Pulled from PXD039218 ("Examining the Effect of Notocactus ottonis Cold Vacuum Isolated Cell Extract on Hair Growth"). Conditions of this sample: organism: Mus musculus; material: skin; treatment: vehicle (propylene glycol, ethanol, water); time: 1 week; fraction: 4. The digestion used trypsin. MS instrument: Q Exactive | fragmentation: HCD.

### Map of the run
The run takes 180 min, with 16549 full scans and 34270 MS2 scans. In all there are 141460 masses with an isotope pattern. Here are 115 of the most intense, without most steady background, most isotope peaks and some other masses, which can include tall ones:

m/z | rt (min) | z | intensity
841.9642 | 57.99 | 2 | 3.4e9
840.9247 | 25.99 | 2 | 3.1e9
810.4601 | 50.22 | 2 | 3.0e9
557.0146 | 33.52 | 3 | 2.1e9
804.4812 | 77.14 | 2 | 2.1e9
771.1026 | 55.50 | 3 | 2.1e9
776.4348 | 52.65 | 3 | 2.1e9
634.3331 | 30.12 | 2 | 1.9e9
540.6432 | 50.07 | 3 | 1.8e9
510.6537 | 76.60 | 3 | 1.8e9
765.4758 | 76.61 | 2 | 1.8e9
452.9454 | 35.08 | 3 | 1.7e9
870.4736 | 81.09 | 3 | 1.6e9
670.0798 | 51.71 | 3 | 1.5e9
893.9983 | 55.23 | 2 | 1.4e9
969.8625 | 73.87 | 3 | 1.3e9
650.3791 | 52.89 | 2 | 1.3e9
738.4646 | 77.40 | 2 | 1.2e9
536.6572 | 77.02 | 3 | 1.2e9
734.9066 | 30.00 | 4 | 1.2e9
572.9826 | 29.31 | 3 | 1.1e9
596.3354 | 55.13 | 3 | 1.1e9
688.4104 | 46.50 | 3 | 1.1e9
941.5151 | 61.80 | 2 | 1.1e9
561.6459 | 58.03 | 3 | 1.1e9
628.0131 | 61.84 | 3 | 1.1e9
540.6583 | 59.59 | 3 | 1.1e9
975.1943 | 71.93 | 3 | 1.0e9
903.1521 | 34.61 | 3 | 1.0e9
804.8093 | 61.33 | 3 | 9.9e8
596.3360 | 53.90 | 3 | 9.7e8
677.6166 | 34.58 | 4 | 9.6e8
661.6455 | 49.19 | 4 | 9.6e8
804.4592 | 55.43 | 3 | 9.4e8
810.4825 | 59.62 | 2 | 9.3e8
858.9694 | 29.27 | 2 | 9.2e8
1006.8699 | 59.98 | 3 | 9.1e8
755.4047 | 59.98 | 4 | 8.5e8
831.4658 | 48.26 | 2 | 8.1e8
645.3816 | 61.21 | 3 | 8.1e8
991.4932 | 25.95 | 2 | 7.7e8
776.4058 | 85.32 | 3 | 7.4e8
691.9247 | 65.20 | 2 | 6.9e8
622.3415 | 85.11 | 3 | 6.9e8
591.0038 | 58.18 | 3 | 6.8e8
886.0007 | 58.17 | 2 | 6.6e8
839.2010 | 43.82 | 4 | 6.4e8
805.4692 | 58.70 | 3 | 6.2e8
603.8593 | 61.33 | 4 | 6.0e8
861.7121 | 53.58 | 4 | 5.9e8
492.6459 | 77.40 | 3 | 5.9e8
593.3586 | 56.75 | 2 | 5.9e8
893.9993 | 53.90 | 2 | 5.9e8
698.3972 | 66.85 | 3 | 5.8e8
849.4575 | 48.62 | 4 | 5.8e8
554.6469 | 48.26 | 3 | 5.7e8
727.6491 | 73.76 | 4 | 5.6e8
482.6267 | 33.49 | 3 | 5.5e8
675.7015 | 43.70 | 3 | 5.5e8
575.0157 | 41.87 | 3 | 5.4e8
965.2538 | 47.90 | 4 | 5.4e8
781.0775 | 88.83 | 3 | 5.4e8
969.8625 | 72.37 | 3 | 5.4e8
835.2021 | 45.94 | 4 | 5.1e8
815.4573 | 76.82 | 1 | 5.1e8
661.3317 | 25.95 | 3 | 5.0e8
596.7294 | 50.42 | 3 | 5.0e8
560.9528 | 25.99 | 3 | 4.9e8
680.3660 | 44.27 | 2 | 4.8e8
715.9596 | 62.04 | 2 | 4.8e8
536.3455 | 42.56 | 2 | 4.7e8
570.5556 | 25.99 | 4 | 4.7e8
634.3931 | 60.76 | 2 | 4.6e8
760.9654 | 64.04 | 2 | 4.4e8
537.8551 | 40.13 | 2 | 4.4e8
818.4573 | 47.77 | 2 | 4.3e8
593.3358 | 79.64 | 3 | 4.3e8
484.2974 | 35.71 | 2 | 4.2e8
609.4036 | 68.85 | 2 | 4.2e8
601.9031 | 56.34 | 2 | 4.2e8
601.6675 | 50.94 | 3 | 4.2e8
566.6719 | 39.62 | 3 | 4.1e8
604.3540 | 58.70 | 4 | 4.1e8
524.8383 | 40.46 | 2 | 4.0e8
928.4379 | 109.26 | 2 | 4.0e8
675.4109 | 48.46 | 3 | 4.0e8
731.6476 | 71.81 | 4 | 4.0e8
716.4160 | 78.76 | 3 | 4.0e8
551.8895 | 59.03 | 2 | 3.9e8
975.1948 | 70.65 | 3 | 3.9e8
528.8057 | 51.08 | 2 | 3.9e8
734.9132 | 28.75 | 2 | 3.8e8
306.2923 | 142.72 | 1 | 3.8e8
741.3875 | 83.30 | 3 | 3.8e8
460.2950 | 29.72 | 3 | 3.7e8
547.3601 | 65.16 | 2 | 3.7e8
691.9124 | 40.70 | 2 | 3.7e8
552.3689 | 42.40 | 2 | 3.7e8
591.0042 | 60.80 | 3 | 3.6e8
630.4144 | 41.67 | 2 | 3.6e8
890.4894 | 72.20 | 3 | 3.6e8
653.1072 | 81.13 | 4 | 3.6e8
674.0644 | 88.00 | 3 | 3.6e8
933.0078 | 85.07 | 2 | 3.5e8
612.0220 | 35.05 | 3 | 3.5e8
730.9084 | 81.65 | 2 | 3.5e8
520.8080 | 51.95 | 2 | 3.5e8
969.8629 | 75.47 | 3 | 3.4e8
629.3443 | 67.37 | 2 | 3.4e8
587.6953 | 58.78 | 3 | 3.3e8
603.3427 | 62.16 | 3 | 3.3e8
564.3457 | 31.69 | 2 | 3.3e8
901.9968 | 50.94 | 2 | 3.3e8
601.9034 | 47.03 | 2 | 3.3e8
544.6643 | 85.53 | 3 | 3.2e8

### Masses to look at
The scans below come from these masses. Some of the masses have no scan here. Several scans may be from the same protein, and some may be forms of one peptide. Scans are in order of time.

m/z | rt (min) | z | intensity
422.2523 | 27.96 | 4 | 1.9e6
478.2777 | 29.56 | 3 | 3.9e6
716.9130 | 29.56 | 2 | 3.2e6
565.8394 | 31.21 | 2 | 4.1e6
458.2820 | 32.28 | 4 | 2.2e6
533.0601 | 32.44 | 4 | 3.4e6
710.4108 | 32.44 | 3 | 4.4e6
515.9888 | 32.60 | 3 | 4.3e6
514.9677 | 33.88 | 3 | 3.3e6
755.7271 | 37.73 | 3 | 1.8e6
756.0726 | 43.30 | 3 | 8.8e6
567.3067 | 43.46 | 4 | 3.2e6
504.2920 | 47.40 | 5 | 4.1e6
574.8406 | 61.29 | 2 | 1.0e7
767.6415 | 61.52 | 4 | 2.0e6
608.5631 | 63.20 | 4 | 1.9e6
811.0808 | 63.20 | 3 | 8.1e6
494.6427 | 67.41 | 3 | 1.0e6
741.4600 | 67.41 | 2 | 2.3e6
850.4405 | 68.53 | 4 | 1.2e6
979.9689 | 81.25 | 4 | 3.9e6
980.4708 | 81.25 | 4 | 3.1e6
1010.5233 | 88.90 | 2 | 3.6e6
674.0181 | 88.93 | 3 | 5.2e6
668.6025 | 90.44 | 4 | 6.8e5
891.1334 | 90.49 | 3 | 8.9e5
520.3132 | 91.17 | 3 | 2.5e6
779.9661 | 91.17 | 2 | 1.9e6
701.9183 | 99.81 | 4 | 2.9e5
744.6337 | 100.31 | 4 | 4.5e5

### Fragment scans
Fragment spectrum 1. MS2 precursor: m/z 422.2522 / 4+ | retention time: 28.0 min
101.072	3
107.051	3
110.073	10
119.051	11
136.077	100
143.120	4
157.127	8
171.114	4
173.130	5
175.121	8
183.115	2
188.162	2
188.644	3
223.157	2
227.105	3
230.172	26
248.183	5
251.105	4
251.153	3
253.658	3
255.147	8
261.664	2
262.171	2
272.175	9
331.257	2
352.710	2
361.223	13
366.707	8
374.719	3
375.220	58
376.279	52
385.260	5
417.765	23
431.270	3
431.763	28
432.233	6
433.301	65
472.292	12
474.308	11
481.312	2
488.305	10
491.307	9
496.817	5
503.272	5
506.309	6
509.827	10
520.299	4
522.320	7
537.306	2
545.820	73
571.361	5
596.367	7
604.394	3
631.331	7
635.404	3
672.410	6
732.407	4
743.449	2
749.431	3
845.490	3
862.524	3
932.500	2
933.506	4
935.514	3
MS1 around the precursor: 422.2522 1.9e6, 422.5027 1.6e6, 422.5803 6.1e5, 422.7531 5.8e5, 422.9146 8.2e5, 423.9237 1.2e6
Plausible peptides:
1. [TMT6plex]-HRPELIDYGK[TMT6plex] (confidence 99%)
From: Alpha-actinin-1 (Actn1, Q7TPR4, Mus musculus)
Ions assigned: 136.077 -> imm. Y, 545.820 -> b7(2+), 433.301 -> y2, 375.220 -> b4(2+), 376.279 -> y1, 431.763 -> b5(2+), 230.172 -> tag ion, 110.073 -> imm. H, 488.305 -> b6(2+), 366.707 -> b4-NH3(2+), 596.367 -> y3, 506.309 -> b2-NH3, 732.407 -> b4-NH3, 862.524 -> b5, 845.490 -> b5-NH3, 749.431 -> b4, 188.644 -> y1(2+), 227.105 -> internal PE, 253.658 -> b2-NH3(2+), 262.171 -> b2(2+), 537.306 -> b7-NH3(2+)

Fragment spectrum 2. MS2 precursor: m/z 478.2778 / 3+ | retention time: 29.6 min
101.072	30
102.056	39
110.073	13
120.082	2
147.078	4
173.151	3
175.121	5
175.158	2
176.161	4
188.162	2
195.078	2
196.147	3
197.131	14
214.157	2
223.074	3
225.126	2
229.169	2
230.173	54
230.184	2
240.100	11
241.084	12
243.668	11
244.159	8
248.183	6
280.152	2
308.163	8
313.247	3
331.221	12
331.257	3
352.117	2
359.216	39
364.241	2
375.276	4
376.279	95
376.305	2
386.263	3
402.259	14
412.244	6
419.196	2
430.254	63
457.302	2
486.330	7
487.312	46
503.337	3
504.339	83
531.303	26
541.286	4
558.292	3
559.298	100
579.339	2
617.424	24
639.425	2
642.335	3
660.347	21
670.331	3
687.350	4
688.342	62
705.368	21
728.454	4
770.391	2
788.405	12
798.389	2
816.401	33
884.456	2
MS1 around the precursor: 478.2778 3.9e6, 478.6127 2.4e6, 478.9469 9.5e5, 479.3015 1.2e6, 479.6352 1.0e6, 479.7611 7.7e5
Plausible peptides:
1. [TMT6plex]-EAEEQLQK[TMT6plex] (confidence 99%)
From: Plectin (Plec, Q9QXS1, Mus musculus)
Ions assigned: 559.298 -> b3, 376.279 -> y1, 504.339 -> y2, 430.254 -> b2, 688.342 -> b4, 230.173 -> tag ion, 487.312 -> y2-NH3, 359.216 -> b1, 102.056 -> imm. E, 816.401 -> b5, 101.072 -> imm. Q, 531.303 -> a3, 617.424 -> y3, 660.347 -> a4, 402.259 -> a2, 331.221 -> a1, 788.405 -> a5, 244.159 -> y2-NH3(2+), 486.330 -> y2-H2O, 412.244 -> b2-H2O, 541.286 -> b3-H2O, 728.454 -> y4-NH3, 670.331 -> b4-H2O, 798.389 -> b5-H2O

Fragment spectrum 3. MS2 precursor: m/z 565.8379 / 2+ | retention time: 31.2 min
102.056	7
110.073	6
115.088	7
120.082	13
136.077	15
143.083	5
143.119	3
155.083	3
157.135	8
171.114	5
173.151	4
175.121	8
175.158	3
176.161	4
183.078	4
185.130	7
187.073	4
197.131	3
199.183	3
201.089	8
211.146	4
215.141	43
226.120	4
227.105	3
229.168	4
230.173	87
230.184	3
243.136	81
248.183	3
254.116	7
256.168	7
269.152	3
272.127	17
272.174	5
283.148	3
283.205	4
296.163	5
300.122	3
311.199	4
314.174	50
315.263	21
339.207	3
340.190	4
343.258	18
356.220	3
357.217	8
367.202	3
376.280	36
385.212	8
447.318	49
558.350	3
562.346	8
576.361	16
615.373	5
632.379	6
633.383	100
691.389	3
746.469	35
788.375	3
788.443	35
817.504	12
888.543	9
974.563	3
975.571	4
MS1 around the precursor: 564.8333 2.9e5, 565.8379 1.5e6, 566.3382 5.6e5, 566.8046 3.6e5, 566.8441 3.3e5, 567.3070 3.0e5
Plausible peptides:
1. LEAALGEAK[TMT6plex] (confidence 99%)
From: Prelamin-A/C (Lmna, P48678, Mus musculus)
Ions assigned: 633.383 -> y4, 230.173 -> tag ion, 243.136 -> b2, 314.174 -> b3, 447.318 -> y2, 215.141 -> a2, 376.280 -> y1, 746.469 -> y5, 272.127 -> internal EAA, 576.361 -> y3, 817.504 -> y6, 888.543 -> y7, 357.217 -> a4, 385.212 -> b4, 157.135 -> internal AL-CO, 201.089 -> internal EA, 185.130 -> internal AL, 102.056 -> imm. E, 115.088 -> internal AA-CO, 256.168 -> internal AAL, 254.116 -> internal EAA-H2O, 143.083 -> internal AA, 171.114 -> internal LG, 296.163 -> b3-H2O, 615.373 -> y4-H2O, 187.073 -> internal GE, 183.078 -> internal EA-H2O, 367.202 -> b4-H2O, 558.350 -> y3-H2O, 143.119 -> internal LG-CO

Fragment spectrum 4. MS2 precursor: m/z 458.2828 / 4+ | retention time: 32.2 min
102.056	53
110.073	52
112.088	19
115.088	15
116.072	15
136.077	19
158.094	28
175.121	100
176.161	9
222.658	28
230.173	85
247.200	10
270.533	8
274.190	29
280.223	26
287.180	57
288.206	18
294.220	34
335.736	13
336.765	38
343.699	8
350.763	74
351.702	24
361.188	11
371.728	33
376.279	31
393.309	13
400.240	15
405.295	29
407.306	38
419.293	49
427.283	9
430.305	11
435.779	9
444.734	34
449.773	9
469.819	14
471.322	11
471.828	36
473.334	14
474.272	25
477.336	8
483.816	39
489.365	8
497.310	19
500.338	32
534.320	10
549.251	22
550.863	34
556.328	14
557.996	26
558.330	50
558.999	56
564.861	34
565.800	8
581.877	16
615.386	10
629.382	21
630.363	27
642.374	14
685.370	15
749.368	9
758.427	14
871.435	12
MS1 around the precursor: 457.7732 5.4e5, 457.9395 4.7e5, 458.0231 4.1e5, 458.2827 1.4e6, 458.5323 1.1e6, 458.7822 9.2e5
Plausible peptides:
1. [TMT6plex]-K[TMT6plex]LLEGEEERLR (confidence 99%)
From: Prelamin-A/C (Lmna, P48678, Mus musculus)
Ions assigned: 175.121 -> y1, 230.173 -> tag ion, 350.763 -> b2(2+), 287.180 -> y4(2+), 102.056 -> imm. E, 407.306 -> b3(2+), 471.828 -> b4(2+), 444.734 -> y7(2+), 294.220 -> b1(2+), 564.861 -> b6(2+), 500.338 -> b5(2+), 222.658 -> y3(2+), 158.094 -> y1-NH3, 351.702 -> y5(2+), 629.382 -> b7(2+), 112.088 -> imm. R-NH3, 288.206 -> y2, 685.370 -> y5-NH3, 556.328 -> y4-NH3, 871.435 -> y7-NH3, 427.283 -> y3-NH3, 565.800 -> y9(2+)

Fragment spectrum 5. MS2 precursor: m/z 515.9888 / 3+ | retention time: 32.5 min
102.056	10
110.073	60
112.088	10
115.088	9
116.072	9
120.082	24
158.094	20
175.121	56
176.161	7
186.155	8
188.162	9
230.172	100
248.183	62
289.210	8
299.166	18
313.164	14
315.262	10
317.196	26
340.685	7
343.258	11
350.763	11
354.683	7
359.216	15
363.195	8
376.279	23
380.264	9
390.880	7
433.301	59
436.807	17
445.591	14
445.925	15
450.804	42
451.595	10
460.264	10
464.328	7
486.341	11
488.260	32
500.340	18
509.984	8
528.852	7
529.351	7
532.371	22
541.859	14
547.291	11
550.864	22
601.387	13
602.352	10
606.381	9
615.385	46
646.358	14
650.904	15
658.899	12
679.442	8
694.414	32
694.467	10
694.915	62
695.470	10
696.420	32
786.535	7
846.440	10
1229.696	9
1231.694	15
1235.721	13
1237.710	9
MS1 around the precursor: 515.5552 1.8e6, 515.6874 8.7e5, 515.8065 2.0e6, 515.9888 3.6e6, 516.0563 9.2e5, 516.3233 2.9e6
Plausible peptides:
1. [TMT6plex]-LK[TMT6plex]AEVTEAAR (confidence 99%)
From: Plectin (Plec, Q9QXS1, Mus musculus)
Ions assigned: 230.172 -> tag ion, 175.121 -> y1, 615.385 -> b7(2+), 450.804 -> b4(2+), 317.196 -> y3, 550.864 -> b6(2+), 158.094 -> y1-NH3, 500.340 -> b5(2+), 650.904 -> b8(2+), 541.859 -> b6-H2O(2+), 646.358 -> y6, 343.258 -> b1, 350.763 -> b2(2+), 547.291 -> y5, 112.088 -> imm. R-NH3, 315.262 -> a1, 846.440 -> y8, 102.056 -> imm. E, 602.352 -> y9(2+), 606.381 -> b7-H2O(2+), 509.984 -> precursor-H2O(3+)

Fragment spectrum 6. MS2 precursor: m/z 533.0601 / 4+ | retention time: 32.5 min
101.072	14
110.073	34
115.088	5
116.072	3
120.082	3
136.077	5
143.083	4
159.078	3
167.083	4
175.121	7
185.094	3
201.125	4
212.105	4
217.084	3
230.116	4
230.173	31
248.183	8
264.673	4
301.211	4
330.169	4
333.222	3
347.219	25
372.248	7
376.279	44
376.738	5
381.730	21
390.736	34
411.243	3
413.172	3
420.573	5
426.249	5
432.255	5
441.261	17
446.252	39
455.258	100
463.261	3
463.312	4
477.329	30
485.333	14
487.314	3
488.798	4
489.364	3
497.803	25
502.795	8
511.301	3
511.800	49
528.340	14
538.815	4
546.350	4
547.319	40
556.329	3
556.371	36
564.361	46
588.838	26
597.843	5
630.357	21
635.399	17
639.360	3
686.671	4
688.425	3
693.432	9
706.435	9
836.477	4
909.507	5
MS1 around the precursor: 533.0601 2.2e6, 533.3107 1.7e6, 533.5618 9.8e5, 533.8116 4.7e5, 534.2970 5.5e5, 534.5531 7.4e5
Plausible peptides:
1. [TMT6plex]-AALAHSEIATTQAASTK[TMT6plex] (confidence 99%)
From: Plectin (Plec, Q9QXS1, Mus musculus)
Ions assigned: 455.258 -> b7(2+), 511.800 -> b8(2+), 564.361 -> y3, 376.279 -> y1, 547.319 -> b9(2+), 446.252 -> b7-H2O(2+), 556.371 -> b4, 110.073 -> imm. H, 390.736 -> b6(2+), 230.173 -> tag ion, 477.329 -> y2, 588.838 -> b10-H2O(2+), 347.219 -> b5(2+), 381.730 -> b6-H2O(2+), 635.399 -> y4, 101.072 -> imm. Q, 485.333 -> b3, 706.435 -> y5, 693.432 -> b5, 502.795 -> b8-H2O(2+), 372.248 -> b2, 597.843 -> b10(2+), 909.507 -> b7, 115.088 -> internal AA-CO, 212.105 -> internal TQ-H2O, 230.116 -> internal TQ, 330.169 -> internal SEI, 143.083 -> internal AA, 301.211 -> b1, 546.350 -> y3-H2O, 688.425 -> y5-H2O, 639.360 -> b11-H2O(2+), 159.078 -> internal AS, 217.084 -> internal SE

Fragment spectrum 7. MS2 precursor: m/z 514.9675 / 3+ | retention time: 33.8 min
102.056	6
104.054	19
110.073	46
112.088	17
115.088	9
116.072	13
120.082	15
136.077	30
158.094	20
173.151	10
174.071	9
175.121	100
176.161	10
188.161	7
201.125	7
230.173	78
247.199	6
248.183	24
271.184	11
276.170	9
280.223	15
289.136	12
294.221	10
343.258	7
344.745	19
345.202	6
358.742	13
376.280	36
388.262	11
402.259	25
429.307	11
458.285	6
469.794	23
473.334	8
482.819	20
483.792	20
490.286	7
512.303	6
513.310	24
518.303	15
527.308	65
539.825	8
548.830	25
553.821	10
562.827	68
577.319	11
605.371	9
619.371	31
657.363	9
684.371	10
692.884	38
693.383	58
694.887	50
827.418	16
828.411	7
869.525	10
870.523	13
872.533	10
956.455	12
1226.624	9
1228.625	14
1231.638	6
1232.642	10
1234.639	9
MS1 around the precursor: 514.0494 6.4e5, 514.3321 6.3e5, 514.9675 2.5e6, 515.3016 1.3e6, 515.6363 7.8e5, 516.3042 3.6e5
Plausible peptides:
1. [TMT6plex]-K[TMT6plex]ESYSALMR (confidence 99%)
From: Plectin (Plec, Q9QXS1, Mus musculus)
Ions assigned: 175.121 -> y1, 230.173 -> tag ion, 562.827 -> b6(2+), 527.308 -> b5(2+), 619.371 -> b7(2+), 136.077 -> imm. Y, 402.259 -> b3(2+), 483.792 -> b4(2+), 158.094 -> y1-NH3, 104.054 -> imm. M, 112.088 -> imm. R-NH3, 827.418 -> y7, 518.303 -> b5-H2O(2+), 358.742 -> b2(2+), 289.136 -> y2-NH3, 956.455 -> y8, 577.319 -> y5, 294.221 -> b1(2+), 553.821 -> b6-H2O(2+), 490.286 -> y4, 102.056 -> imm. E

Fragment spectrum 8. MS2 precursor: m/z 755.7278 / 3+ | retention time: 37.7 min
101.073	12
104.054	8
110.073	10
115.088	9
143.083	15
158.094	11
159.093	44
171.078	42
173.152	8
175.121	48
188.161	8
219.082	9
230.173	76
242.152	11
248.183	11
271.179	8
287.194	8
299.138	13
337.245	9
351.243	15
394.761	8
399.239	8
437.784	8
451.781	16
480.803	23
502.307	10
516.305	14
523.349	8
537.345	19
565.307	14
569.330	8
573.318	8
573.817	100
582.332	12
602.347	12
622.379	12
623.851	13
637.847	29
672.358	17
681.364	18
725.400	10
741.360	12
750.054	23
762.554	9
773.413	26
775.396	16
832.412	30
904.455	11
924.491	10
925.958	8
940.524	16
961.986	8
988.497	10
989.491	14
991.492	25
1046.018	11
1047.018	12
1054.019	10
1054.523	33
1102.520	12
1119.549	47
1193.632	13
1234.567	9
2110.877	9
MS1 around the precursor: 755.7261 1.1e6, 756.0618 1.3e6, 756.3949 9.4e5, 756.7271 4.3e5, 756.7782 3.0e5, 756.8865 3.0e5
Plausible peptides:
1. [TMT6plex]-NK[TMT6plex]SNEDQSMGNWQIR (confidence 99%)
From: Prelamin-A/C (Lmna, P48678, Mus musculus)
Ions assigned: 573.817 -> b6(2+), 230.173 -> tag ion, 175.121 -> y1, 1119.549 -> y9, 159.093 -> imm. W, 832.412 -> b11(2+), 637.847 -> b7(2+), 773.413 -> y6, 991.492 -> y8, 750.054 -> precursor-NH3(3+), 681.364 -> b8(2+), 672.358 -> b8-H2O(2+), 775.396 -> b10(2+), 451.781 -> b4(2+), 351.243 -> b2(2+), 565.307 -> b6-NH3(2+), 516.305 -> b5(2+), 989.491 -> b13(2+), 602.347 -> y4, 1102.520 -> y9-NH3, 101.073 -> imm. Q, 158.094 -> y1-NH3, 904.455 -> y7, 242.152 -> internal QI, 1234.567 -> y10, 219.082 -> internal SM, 104.054 -> imm. M, 271.179 -> y2-NH3, 394.761 -> b3(2+), 399.239 -> y3-NH3

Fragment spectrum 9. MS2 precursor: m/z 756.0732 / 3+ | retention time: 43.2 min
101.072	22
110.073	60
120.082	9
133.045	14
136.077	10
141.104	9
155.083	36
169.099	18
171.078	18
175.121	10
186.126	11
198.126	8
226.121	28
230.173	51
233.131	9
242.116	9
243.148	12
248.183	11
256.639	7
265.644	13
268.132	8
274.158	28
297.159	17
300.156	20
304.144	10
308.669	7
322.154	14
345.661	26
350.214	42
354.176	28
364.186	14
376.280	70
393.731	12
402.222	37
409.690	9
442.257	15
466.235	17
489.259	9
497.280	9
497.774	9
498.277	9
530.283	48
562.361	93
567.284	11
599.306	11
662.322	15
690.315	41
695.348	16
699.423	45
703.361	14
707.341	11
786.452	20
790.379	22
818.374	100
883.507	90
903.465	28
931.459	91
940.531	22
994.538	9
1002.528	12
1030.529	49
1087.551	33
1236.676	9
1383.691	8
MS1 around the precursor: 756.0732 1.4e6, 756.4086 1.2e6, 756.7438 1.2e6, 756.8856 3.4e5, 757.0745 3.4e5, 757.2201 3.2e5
Plausible peptides:
1. [TMT6plex]-GDQC[Carbamidomethyl]QLVGPAQPSHWK[TMT6plex] (confidence 99%)
From: Plectin (Plec, Q9QXS1, Mus musculus)
Ions assigned: 818.374 -> b5, 562.361 -> y2, 931.459 -> b6, 883.507 -> y5, 376.280 -> y1, 110.073 -> imm. H, 230.173 -> tag ion, 1030.529 -> b7, 530.283 -> b3, 699.423 -> y3, 350.214 -> y3(2+), 690.315 -> b4, 402.222 -> b2, 155.083 -> internal GP, 1087.551 -> b8, 226.121 -> internal QP, 903.465 -> a6, 101.072 -> imm. Q, 790.379 -> a5, 786.452 -> y4, 169.099 -> internal PA, 297.159 -> internal PAQ, 662.322 -> a4, 442.257 -> y5(2+), 322.154 -> internal PSH, 133.045 -> imm. C(cam), 393.731 -> y4(2+), 1002.528 -> a7, 304.144 -> internal PSH-H2O, 1236.676 -> y9, 994.538 -> y6-NH3, 498.277 -> y6-NH3(2+) M+1, 497.280 -> y6-H2O(2+), 141.104 -> internal PA-CO, 497.774 -> y6-NH3(2+), 198.126 -> internal QP-CO, 1383.691 -> b11

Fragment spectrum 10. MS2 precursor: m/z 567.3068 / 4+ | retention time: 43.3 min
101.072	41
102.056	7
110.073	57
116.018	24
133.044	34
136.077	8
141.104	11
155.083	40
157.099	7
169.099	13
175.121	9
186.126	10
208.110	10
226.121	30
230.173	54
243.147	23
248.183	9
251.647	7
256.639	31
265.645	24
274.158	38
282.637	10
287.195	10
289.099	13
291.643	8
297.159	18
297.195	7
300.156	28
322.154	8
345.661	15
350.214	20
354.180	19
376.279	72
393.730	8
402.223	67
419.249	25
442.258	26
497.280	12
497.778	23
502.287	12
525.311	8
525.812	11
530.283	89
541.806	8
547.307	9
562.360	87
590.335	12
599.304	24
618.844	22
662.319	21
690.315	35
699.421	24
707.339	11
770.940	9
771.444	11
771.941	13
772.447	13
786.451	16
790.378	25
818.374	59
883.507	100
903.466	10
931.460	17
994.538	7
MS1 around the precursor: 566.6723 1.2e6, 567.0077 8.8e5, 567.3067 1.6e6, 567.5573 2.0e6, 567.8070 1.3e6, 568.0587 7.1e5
The same neutral mass as scan 9, in a different charge state and at about the same time. The peaks in common include that scan's y1, y2, y3, y3(2+), y4, y4(2+), y5 and y5(2+).
Plausible peptides:
1. [TMT6plex]-GDQC[Carbamidomethyl]QLVGPAQPSHWK[TMT6plex] (confidence 99%)
From: Plectin (Plec, Q9QXS1, Mus musculus)
Ions assigned: 883.507 -> y5, 530.283 -> b3, 562.360 -> y2, 376.279 -> y1, 402.223 -> b2, 818.374 -> b5, 110.073 -> imm. H, 230.173 -> tag ion, 101.072 -> imm. Q, 155.083 -> internal GP, 690.315 -> b4, 133.044 -> imm. C(cam), 226.121 -> internal QP, 442.258 -> y5(2+), 790.378 -> a5, 699.421 -> y3, 497.778 -> y6-NH3(2+), 618.844 -> y9(2+), 662.319 -> a4, 350.214 -> y3(2+), 354.180 -> internal GPAQ, 297.159 -> internal PAQ, 931.460 -> b6, 786.451 -> y4, 289.099 -> internal QC[Carbamidomethyl], 169.099 -> internal PA, 590.335 -> y8(2+), 497.280 -> y6-H2O(2+), 502.287 -> a3, 141.104 -> internal PA-CO, 903.466 -> a6, 287.195 -> b1, 322.154 -> internal PSH, 541.806 -> y7(2+), 393.730 -> y4(2+), 994.538 -> y6-NH3, 157.099 -> internal VG

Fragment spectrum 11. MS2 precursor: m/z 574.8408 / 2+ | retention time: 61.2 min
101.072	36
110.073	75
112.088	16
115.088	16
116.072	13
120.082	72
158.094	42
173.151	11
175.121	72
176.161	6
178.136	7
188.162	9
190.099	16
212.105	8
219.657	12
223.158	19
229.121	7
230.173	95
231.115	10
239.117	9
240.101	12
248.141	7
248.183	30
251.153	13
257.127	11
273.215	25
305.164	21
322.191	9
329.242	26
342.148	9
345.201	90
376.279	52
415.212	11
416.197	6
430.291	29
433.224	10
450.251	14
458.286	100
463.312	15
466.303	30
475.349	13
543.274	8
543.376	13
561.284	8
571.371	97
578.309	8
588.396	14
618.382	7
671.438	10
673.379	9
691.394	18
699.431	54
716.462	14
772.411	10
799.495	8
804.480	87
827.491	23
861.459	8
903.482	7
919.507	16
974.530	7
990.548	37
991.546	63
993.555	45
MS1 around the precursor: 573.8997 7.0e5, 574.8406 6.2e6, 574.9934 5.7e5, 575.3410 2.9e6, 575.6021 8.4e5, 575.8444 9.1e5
Plausible peptides:
1. [TMT6plex]-DLLQQFR (confidence 99%)
From: Plectin (Plec, Q9QXS1, Mus musculus)
Ions assigned: 458.286 -> b2, 571.371 -> b3, 230.173 -> tag ion, 345.201 -> b1, 804.480 -> y6, 120.082 -> imm. F, 175.121 -> y1, 699.431 -> b4, 158.094 -> y1-NH3, 101.072 -> imm. Q, 430.291 -> a2, 827.491 -> b5, 305.164 -> y2-NH3, 691.394 -> y5, 112.088 -> imm. R-NH3, 450.251 -> y3, 543.376 -> a3, 257.127 -> internal QQ, 671.438 -> a4, 433.224 -> y3-NH3, 322.191 -> y2, 799.495 -> a5, 578.309 -> y4, 561.284 -> y4-NH3

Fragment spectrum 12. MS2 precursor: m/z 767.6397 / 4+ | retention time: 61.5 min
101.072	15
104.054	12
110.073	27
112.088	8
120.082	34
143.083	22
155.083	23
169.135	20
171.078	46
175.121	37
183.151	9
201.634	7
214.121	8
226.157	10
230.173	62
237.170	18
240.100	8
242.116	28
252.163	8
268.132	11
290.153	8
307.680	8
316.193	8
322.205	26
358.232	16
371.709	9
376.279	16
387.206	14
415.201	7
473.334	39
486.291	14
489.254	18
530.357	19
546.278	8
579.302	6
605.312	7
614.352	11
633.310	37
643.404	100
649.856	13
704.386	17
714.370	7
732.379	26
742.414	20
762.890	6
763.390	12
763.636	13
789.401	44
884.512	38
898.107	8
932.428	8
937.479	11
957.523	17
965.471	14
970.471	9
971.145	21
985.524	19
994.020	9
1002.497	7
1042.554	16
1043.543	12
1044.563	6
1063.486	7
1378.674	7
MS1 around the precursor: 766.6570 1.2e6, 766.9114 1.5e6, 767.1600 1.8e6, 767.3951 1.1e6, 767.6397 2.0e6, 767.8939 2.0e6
Plausible peptides:
1. [TMT6plex]-QQQQMEQEK[TMT6plex]QELMASMEEARR picked at isotope +1 (confidence 75%)
2. [TMT6plex]-QQQQMEQ[Deamidated]EK[TMT6plex]QELMASMEEARR (confidence 10%)
3. [TMT6plex]-QQQQMEQEK[TMT6plex]Q[Deamidated]ELMASMEEARR (confidence 5%)
From: Plectin (Plec, Q9QXS1, Mus musculus)
Ions assigned (best match): 230.173 -> tag ion, 175.121 -> y1, 742.414 -> b4, 985.524 -> b12-NH3(2+), 358.232 -> b1, 101.072 -> imm. Q, 486.291 -> b2, 104.054 -> imm. M, 614.352 -> b3, 937.479 -> b11(2+), 994.020 -> b12(2+), 112.088 -> imm. R-NH3, 932.428 -> y8-NH3, 1002.497 -> b6, 1063.486 -> y9-NH3, 201.634 -> y3(2+), 762.890 -> precursor-H2O(4+)

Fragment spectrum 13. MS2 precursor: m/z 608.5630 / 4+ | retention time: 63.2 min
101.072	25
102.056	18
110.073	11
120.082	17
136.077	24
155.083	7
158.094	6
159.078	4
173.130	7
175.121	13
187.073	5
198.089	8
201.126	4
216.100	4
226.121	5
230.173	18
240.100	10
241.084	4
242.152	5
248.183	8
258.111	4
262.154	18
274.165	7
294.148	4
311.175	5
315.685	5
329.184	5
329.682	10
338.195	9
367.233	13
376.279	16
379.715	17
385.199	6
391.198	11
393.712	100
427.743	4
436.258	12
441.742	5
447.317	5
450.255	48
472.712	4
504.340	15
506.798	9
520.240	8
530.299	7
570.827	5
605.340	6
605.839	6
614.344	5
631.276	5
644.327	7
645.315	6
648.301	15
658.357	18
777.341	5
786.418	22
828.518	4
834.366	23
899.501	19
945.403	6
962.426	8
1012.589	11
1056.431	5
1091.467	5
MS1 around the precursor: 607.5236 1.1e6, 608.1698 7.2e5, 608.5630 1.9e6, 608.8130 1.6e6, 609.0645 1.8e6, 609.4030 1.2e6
Plausible peptides:
1. [TMT6plex]-HYQQLLQSLEQGEQEESR (confidence 99%)
From: Plectin (Plec, Q9QXS1, Mus musculus)
Ions assigned: 393.712 -> b4(2+), 450.255 -> b5(2+), 101.072 -> imm. Q, 136.077 -> imm. Y, 834.366 -> y7, 786.418 -> b4, 899.501 -> b5, 658.357 -> b3, 102.056 -> imm. E, 262.154 -> y2, 230.173 -> tag ion, 648.301 -> y5, 175.121 -> y1, 367.233 -> b1, 391.198 -> y3, 110.073 -> imm. H, 1012.589 -> b6, 240.100 -> internal EQ-H2O, 329.682 -> b3(2+), 506.798 -> b6(2+), 198.089 -> internal QS-H2O, 520.240 -> y4, 962.426 -> y8, 530.299 -> b2, 173.130 -> internal SL-CO, 945.403 -> y8-NH3, 605.839 -> b8-H2O(2+) M+1, 385.199 -> b4-NH3(2+), 158.094 -> y1-NH3, 605.340 -> b8-H2O(2+), 1091.467 -> y9, 441.742 -> b5-NH3(2+), 631.276 -> y5-NH3, 614.344 -> b8(2+), 329.184 -> internal LQS, 777.341 -> y6, 570.827 -> b7(2+), 311.175 -> internal LQS-H2O, 187.073 -> internal GE, 242.152 -> internal QL, 472.712 -> y8-H2O(2+), 201.126 -> internal SL, 216.100 -> internal QS, 258.111 -> internal EQ, 159.078 -> internal GE-CO

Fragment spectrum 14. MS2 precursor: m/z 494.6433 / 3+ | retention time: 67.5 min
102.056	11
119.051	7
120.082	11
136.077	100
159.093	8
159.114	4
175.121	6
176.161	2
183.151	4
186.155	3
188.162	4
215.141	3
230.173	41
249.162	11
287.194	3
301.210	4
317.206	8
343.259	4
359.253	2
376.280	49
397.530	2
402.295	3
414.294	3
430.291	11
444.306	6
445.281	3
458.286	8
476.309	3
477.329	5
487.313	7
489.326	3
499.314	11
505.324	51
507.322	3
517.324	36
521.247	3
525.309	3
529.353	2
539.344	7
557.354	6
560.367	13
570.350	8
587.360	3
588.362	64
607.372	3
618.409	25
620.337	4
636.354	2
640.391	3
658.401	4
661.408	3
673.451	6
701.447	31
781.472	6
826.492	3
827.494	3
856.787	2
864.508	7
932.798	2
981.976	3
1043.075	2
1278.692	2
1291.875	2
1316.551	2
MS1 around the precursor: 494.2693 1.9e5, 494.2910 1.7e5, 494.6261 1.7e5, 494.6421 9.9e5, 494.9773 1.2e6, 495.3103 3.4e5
Plausible peptides:
1. [TMT6plex]-SLSAIYLEK[TMT6plex] (confidence 99%)
From: Plectin (Plec, Q9QXS1, Mus musculus)
Ions assigned: 136.077 -> imm. Y, 588.362 -> b4, 505.324 -> y2, 376.280 -> y1, 230.173 -> tag ion, 517.324 -> b3, 701.447 -> b5, 618.409 -> y3, 560.367 -> a4, 499.314 -> b3-H2O, 102.056 -> imm. E, 430.291 -> b2, 570.350 -> b4-H2O, 317.206 -> b1, 487.313 -> y2-H2O, 864.508 -> b6, 781.472 -> y4, 673.451 -> a5, 402.295 -> a2, 489.326 -> a3, 359.253 -> y1-NH3

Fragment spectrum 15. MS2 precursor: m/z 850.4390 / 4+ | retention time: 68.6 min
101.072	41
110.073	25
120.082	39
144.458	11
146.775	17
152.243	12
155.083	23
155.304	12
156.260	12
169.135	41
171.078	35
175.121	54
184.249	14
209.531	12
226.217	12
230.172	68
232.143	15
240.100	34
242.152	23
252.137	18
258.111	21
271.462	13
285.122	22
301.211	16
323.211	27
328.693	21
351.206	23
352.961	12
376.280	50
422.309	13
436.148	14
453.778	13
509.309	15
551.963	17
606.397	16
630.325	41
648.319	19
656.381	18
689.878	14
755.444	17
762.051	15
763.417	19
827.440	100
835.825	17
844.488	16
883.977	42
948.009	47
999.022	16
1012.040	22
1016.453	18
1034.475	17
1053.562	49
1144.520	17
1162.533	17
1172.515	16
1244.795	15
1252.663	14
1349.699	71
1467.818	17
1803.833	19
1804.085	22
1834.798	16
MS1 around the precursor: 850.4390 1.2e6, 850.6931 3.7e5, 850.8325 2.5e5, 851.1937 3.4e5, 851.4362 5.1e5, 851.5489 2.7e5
Plausible peptides:
1. [TMT6plex]-AHAFVVQQREEELQQTLQQEQ[Deamidated]NMLDR (confidence 45%)
2. [TMT6plex]-AHAFVVQQREEELQQTLQQ[Deamidated]EQNMLDR (confidence 30%)
3. [TMT6plex]-AHAFVVQQREEELQQTLQ[Deamidated]QEQNMLDR (confidence 10%)
From: Plectin (Plec, Q9QXS1, Mus musculus)
Ions assigned (best match): 827.440 -> b12(2+), 230.172 -> tag ion, 175.121 -> y1, 1053.562 -> b16-H2O(2+), 948.009 -> b14(2+), 883.977 -> b13(2+), 101.072 -> imm. Q, 120.082 -> imm. F, 110.073 -> imm. H, 1012.040 -> b15(2+), 328.693 -> b4(2+), 648.319 -> y5, 1016.453 -> y8-H2O, 656.381 -> b4, 755.444 -> b5, 1162.533 -> y9, 1144.520 -> y9-H2O, 551.963 -> b12(3+), 1034.475 -> y8, 301.211 -> b1, 509.309 -> b3, 689.878 -> b10-NH3(2+)

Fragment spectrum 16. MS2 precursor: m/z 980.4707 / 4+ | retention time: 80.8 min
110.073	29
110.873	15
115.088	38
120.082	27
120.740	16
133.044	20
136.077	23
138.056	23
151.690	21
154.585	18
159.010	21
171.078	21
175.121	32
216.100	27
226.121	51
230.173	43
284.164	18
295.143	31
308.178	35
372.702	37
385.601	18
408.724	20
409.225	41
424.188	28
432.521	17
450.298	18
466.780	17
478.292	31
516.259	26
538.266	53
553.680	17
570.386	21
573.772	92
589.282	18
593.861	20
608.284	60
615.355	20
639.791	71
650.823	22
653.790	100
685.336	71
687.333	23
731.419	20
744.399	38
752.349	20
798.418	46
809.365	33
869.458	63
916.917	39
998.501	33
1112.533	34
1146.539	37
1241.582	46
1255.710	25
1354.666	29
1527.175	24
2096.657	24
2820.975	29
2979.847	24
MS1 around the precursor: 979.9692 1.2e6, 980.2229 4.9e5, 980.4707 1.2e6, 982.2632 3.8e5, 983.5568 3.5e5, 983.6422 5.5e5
Plausible peptides:
1. [TMT6plex]-TFHEASEDC[Carbamidomethyl]ISQGGTLGTPQSELENEALFEYAR picked at isotope +3 (confidence 95%)
From: Tetranectin (Clec3b, P43025, Mus musculus)
Ions assigned: 653.790 -> b9(2+), 573.772 -> b8(2+), 685.336 -> y5, 869.458 -> y7, 538.266 -> y4, 226.121 -> internal PQ, 1241.582 -> y10, 798.418 -> y6, 230.173 -> tag ion, 409.225 -> y3, 916.917 -> b15-NH3(2+), 744.399 -> b4, 372.702 -> b4(2+), 1146.539 -> b8, 308.178 -> b3(2+), 1112.533 -> y9, 998.501 -> y8, 809.365 -> b12-NH3(2+), 175.121 -> y1, 478.292 -> b2, 1354.666 -> y11, 110.073 -> imm. H, 120.082 -> imm. F, 216.100 -> internal SQ, 516.259 -> b7(2+), 136.077 -> imm. Y, 133.044 -> imm. C(cam), 615.355 -> b3, 450.298 -> a2

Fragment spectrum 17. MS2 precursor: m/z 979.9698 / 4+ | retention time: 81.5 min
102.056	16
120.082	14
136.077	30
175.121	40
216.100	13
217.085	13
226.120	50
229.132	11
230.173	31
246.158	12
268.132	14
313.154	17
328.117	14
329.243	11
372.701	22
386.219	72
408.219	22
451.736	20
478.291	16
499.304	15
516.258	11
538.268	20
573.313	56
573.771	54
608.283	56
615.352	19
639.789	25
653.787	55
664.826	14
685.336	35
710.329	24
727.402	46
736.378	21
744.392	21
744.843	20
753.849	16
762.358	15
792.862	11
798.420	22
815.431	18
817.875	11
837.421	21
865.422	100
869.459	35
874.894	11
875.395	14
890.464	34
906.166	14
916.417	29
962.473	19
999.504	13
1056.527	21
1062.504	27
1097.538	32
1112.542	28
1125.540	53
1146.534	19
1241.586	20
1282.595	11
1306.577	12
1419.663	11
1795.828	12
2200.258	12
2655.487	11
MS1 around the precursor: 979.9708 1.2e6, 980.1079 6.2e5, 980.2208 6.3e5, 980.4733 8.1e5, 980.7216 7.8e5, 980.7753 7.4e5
Plausible peptides:
1. [TMT6plex]-TFHEASEDC[Carbamidomethyl]ISQGGTLGTPQSELENEALFEYAR picked at isotope +1 (confidence 98%)
From: Tetranectin (Clec3b, P43025, Mus musculus)
Ions assigned: 653.787 -> b9(2+), 573.771 -> b8(2+), 226.120 -> internal PQ, 175.121 -> y1, 685.336 -> y5, 869.459 -> y7, 230.173 -> tag ion, 136.077 -> imm. Y, 916.417 -> b15-H2O(2+), 1112.542 -> y9, 710.329 -> b10(2+), 372.701 -> b4(2+), 798.420 -> y6, 408.219 -> b5(2+), 744.392 -> b4, 1241.586 -> y10, 744.843 -> b11-H2O(2+), 451.736 -> b6(2+), 538.268 -> y4, 615.352 -> b3, 1146.534 -> b8, 815.431 -> b5, 313.154 -> internal PQS, 478.291 -> b2, 102.056 -> imm. E, 753.849 -> b11(2+), 875.395 -> b14(2+) M+1, 120.082 -> imm. F, 216.100 -> internal SQ, 217.085 -> internal SE, 1306.577 -> b9, 246.158 -> y2, 1419.663 -> b10, 874.894 -> b14(2+), 229.132 -> y2-NH3, 516.258 -> b7(2+), 817.875 -> b12(2+)

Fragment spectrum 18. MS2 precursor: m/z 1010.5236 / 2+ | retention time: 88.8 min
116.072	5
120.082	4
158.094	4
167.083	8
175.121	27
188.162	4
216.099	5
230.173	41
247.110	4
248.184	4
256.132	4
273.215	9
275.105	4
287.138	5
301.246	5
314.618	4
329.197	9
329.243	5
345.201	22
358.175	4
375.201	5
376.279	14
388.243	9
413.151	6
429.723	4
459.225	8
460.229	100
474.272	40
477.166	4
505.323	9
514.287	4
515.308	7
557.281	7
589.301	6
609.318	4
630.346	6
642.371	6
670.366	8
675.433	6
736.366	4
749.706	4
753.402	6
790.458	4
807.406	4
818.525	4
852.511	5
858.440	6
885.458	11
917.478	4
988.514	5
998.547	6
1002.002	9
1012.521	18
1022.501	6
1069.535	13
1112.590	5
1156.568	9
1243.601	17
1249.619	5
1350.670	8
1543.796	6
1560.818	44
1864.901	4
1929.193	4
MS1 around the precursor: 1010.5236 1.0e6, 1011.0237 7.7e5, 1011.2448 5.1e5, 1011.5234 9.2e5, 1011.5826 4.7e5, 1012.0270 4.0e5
Plausible peptides:
1. [TMT6plex]-DDPLTNLNTAFDVAER (confidence 99%)
From: Alpha-actinin-1 (Actn1, Q7TPR4, Mus musculus)
Ions assigned: 460.229 -> b2, 1560.818 -> y14, 230.173 -> tag ion, 474.272 -> y4, 175.121 -> y1, 345.201 -> b1, 885.458 -> b6, 1002.002 -> precursor-NH3(2+), 1350.670 -> y12, 670.366 -> b4, 557.281 -> b3, 998.547 -> b7, 589.301 -> y5, 753.402 -> b5-H2O, 1543.796 -> y14-NH3, 1022.501 -> y9, 642.371 -> a4, 1112.590 -> b8, 375.201 -> y3, 1249.619 -> y11, 216.099 -> internal TN, 287.138 -> y2-NH3, 158.094 -> y1-NH3, 807.406 -> y7, 736.366 -> y6, 120.082 -> imm. F, 358.175 -> y3-NH3

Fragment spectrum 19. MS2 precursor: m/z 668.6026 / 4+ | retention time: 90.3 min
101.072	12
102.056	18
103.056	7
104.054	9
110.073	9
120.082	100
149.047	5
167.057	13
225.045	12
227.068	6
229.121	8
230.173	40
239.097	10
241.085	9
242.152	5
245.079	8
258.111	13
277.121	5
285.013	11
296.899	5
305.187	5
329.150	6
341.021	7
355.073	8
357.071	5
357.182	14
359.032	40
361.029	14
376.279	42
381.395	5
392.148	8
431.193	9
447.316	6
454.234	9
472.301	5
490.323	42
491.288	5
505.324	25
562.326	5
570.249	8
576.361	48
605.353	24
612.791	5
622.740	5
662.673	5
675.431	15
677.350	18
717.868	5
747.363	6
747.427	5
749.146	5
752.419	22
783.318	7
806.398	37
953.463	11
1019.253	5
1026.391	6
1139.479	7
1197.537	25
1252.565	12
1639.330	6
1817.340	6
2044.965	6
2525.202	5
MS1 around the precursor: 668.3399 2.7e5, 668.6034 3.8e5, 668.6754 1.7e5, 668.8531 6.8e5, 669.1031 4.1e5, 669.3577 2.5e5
Plausible peptides:
1. IDQLEC[Carbamidomethyl]DHQLIQEALIFDNK[TMT6plex] (confidence 90%)
From: Alpha-actinin-1 (Actn1, Q7TPR4, Mus musculus)
Ions assigned: 120.082 -> imm. F, 376.279 -> y1, 490.323 -> y2, 230.173 -> tag ion, 605.353 -> y3, 752.419 -> y4, 102.056 -> imm. E, 357.182 -> b3, 1252.565 -> b10, 101.072 -> imm. Q, 110.073 -> imm. H, 229.121 -> b2, 570.249 -> b9(2+), 1139.479 -> b9, 747.363 -> b12(2+), 329.150 -> internal QEA

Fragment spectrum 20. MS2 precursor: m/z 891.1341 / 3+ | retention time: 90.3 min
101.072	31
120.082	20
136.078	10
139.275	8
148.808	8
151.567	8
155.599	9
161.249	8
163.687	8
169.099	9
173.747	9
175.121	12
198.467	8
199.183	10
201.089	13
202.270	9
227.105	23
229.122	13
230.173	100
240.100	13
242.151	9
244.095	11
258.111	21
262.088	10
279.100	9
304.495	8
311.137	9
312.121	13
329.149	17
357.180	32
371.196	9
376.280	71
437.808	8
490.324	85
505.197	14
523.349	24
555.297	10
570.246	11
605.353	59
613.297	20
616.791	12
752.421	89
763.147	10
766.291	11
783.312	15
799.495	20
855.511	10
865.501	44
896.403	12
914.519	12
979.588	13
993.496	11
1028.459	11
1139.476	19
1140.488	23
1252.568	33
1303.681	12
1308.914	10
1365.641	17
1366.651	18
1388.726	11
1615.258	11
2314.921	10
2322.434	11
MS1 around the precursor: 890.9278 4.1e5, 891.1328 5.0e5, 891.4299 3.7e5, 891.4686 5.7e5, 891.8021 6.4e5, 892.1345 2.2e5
Same neutral mass as scan 19, at another charge and at about the same time. Recurring here: scan 19's b3, b9, b9(2+), b10, y1, y2, y3 and y4.
Plausible peptides:
1. IDQLEC[Carbamidomethyl]DHQLIQEALIFDNK[TMT6plex] (confidence 99%)
From: Alpha-actinin-1 (Actn1, Q7TPR4, Mus musculus)
Ions assigned: 230.173 -> tag ion, 752.421 -> y4, 490.324 -> y2, 376.280 -> y1, 605.353 -> y3, 865.501 -> y5, 1252.568 -> b10, 357.180 -> b3, 101.072 -> imm. Q, 1140.488 -> b9 M+1, 258.111 -> internal QE, 120.082 -> imm. F, 1139.476 -> b9, 1366.651 -> b11 M+1, 1365.641 -> b11, 329.149 -> internal QEA, 240.100 -> internal QE-H2O, 201.089 -> internal EA, 229.122 -> b2, 244.095 -> internal DQ, 570.246 -> b9(2+), 242.151 -> internal QL, 311.137 -> internal QEA-H2O, 371.196 -> internal QLE

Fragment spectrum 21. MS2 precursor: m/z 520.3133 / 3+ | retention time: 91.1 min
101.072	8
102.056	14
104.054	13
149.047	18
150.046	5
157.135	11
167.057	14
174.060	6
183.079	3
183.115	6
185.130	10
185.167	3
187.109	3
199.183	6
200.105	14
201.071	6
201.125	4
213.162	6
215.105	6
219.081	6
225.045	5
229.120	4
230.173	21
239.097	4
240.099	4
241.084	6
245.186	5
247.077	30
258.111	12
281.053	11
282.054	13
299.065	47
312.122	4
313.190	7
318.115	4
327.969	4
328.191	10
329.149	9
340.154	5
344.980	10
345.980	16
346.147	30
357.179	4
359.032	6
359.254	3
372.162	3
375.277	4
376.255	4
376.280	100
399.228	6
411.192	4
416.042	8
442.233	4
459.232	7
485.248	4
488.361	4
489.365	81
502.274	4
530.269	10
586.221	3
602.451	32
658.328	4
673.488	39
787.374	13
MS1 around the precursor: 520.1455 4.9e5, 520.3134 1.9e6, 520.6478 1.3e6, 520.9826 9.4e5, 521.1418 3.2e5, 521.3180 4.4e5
Plausible peptides:
1. MDVLAQEVALLK[TMT6plex] (confidence 99%)
From: Tetranectin (Clec3b, P43025, Mus musculus)
Ions assigned: 376.280 -> y1, 489.365 -> y2, 673.488 -> y4, 602.451 -> y3, 247.077 -> b2, 346.147 -> b3, 230.173 -> tag ion, 102.056 -> imm. E, 200.105 -> internal AQ, 104.054 -> imm. M, 787.374 -> b7, 258.111 -> internal QE, 157.135 -> internal LA-CO, 530.269 -> b5, 185.130 -> internal LA, 328.191 -> internal DVL, 329.149 -> internal AQE, 101.072 -> imm. Q, 313.190 -> internal LAQ, 459.232 -> b4, 219.081 -> a2, 399.228 -> internal DVLA, 213.162 -> internal VL, 215.105 -> internal DV, 245.186 -> y2(2+), 502.274 -> a5, 229.120 -> internal EV, 442.233 -> internal LAQE, 240.099 -> internal QE-H2O, 658.328 -> b6, 357.179 -> internal QEV, 201.125 -> internal EV-CO, 187.109 -> internal DV-CO, 185.167 -> internal VL-CO, 359.254 -> y1-NH3

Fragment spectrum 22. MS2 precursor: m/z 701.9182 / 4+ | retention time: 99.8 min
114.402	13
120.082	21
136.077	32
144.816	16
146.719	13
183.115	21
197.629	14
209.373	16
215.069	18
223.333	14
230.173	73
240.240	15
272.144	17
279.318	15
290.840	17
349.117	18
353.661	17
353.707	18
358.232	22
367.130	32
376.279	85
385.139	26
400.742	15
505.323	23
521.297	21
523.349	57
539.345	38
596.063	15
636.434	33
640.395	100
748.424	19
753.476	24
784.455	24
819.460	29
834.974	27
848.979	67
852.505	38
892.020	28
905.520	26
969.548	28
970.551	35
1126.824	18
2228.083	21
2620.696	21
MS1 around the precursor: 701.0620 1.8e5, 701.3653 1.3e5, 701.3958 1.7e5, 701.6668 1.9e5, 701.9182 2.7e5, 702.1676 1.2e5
Plausible peptides:
1. [TMT6plex]-QYINAIK[TMT6plex]DYELQLITYK[TMT6plex] picked at isotope +1 (confidence 99%)
From: Plectin (Plec, Q9QXS1, Mus musculus)
Ions assigned: 640.395 -> y3, 376.279 -> y1, 230.173 -> tag ion, 848.979 -> b10(2+), 539.345 -> y2, 136.077 -> imm. Y, 819.460 -> b5, 969.548 -> b12(2+), 905.520 -> b11(2+), 784.455 -> b9(2+), 753.476 -> y4, 358.232 -> b1, 521.297 -> b2, 748.424 -> b4

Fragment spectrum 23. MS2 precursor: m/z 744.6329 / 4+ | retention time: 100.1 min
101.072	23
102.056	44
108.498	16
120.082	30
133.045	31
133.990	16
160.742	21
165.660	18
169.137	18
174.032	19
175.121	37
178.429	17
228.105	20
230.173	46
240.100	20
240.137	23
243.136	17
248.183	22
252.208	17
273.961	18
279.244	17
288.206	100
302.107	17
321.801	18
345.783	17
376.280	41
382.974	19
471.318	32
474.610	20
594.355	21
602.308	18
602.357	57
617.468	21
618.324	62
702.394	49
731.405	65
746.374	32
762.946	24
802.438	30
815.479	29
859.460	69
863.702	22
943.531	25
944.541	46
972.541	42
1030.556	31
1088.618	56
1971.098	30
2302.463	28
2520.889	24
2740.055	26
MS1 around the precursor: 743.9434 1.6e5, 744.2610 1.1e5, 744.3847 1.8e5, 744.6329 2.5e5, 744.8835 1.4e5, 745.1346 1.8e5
Plausible peptides:
1. [TMT6plex]-LQMEAGLC[Carbamidomethyl]EEQLNQADALLQSDIR picked at isotope +1 (confidence 85%)
From: Plectin (Plec, Q9QXS1, Mus musculus)
Ions assigned: 288.206 -> y2, 859.460 -> b6, 731.405 -> b4, 618.324 -> y5, 602.357 -> b3, 230.173 -> tag ion, 102.056 -> imm. E, 972.541 -> b7, 175.121 -> y1, 471.318 -> b2, 133.045 -> imm. C(cam), 1030.556 -> y9, 802.438 -> b5, 101.072 -> imm. Q

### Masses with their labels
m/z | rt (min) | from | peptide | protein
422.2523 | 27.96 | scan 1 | [TMT6plex]-HRPELIDYGK[TMT6plex] | Actn1
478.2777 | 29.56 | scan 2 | [TMT6plex]-EAEEQLQK[TMT6plex] | Plec
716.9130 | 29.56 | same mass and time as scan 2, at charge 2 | [TMT6plex]-EAEEQLQK[TMT6plex] | Plec
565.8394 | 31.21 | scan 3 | LEAALGEAK[TMT6plex] | Lmna
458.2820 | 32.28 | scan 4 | [TMT6plex]-K[TMT6plex]LLEGEEERLR | Lmna
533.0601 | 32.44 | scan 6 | [TMT6plex]-AALAHSEIATTQAASTK[TMT6plex] | Plec
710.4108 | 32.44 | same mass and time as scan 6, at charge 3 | [TMT6plex]-AALAHSEIATTQAASTK[TMT6plex] | Plec
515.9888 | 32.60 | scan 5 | [TMT6plex]-LK[TMT6plex]AEVTEAAR | Plec
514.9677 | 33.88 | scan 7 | [TMT6plex]-K[TMT6plex]ESYSALMR | Plec
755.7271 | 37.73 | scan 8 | [TMT6plex]-NK[TMT6plex]SNEDQSMGNWQIR | Lmna
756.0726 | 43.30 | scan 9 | [TMT6plex]-GDQC[Carbamidomethyl]QLVGPAQPSHWK[TMT6plex] | Plec
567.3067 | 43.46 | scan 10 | [TMT6plex]-GDQC[Carbamidomethyl]QLVGPAQPSHWK[TMT6plex] | Plec
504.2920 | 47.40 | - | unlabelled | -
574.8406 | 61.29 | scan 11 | [TMT6plex]-DLLQQFR | Plec
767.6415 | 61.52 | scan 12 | [TMT6plex]-QQQQMEQEK[TMT6plex]QELMASMEEARR picked at isotope +1 (uncertain) | Plec
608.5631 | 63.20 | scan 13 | [TMT6plex]-HYQQLLQSLEQGEQEESR | Plec
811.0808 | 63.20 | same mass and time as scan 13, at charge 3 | [TMT6plex]-HYQQLLQSLEQGEQEESR | Plec
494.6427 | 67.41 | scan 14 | [TMT6plex]-SLSAIYLEK[TMT6plex] | Plec
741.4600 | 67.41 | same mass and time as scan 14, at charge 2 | [TMT6plex]-SLSAIYLEK[TMT6plex] | Plec
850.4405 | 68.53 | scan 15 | [TMT6plex]-AHAFVVQQREEELQQTLQQEQ[Deamidated]NMLDR (uncertain) | Plec
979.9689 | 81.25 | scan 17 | [TMT6plex]-TFHEASEDC[Carbamidomethyl]ISQGGTLGTPQSELENEALFEYAR picked at isotope +1 | Clec3b
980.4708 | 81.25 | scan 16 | [TMT6plex]-TFHEASEDC[Carbamidomethyl]ISQGGTLGTPQSELENEALFEYAR picked at isotope +3 | Clec3b
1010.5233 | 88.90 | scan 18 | [TMT6plex]-DDPLTNLNTAFDVAER | Actn1
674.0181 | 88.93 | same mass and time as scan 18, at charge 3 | [TMT6plex]-DDPLTNLNTAFDVAER | Actn1
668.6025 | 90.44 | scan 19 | IDQLEC[Carbamidomethyl]DHQLIQEALIFDNK[TMT6plex] | Actn1
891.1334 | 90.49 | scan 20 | IDQLEC[Carbamidomethyl]DHQLIQEALIFDNK[TMT6plex] | Actn1
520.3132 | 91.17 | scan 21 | MDVLAQEVALLK[TMT6plex] | Clec3b
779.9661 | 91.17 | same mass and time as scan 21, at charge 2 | MDVLAQEVALLK[TMT6plex] | Clec3b
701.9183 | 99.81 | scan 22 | [TMT6plex]-QYINAIK[TMT6plex]DYELQLITYK[TMT6plex] picked at isotope +1 | Plec
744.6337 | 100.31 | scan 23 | [TMT6plex]-LQMEAGLC[Carbamidomethyl]EEQLNQADALLQSDIR picked at isotope +1 | Plec

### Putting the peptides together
- Scans 1, 18, 19 and 20: 3 peptides of Alpha-actinin-1 (Actn1, Q7TPR4, Mus musculus). These scans cover residues 186-195, 199-214 and 685-704 of its 892 residues.
- Scans 2, 5, 6, 7, 9, 10, 11, 12, 13, 14, 15, 22 and 23: 12 peptides of Plectin (Plec, Q9QXS1, Mus musculus). These scans cover residues 549-572, 800-808, 878-885, 970-985, 1109-1126, 1224-1232, 1419-1435, 2198-2223, 2357-2366, 2682-2702, 2752-2768 and 3084-3090 of its 4691 residues.
- Scans 3, 4 and 8: 3 peptides of Prelamin-A/C (Lmna, P48678, Mus musculus). These scans cover residues 172-180, 378-388 and 456-470 of its 665 residues.
- Scans 16, 17 and 21: 2 peptides of Tetranectin (Clec3b, P43025, Mus musculus). These scans cover residues 51-62 and 90-122 of its 202 residues.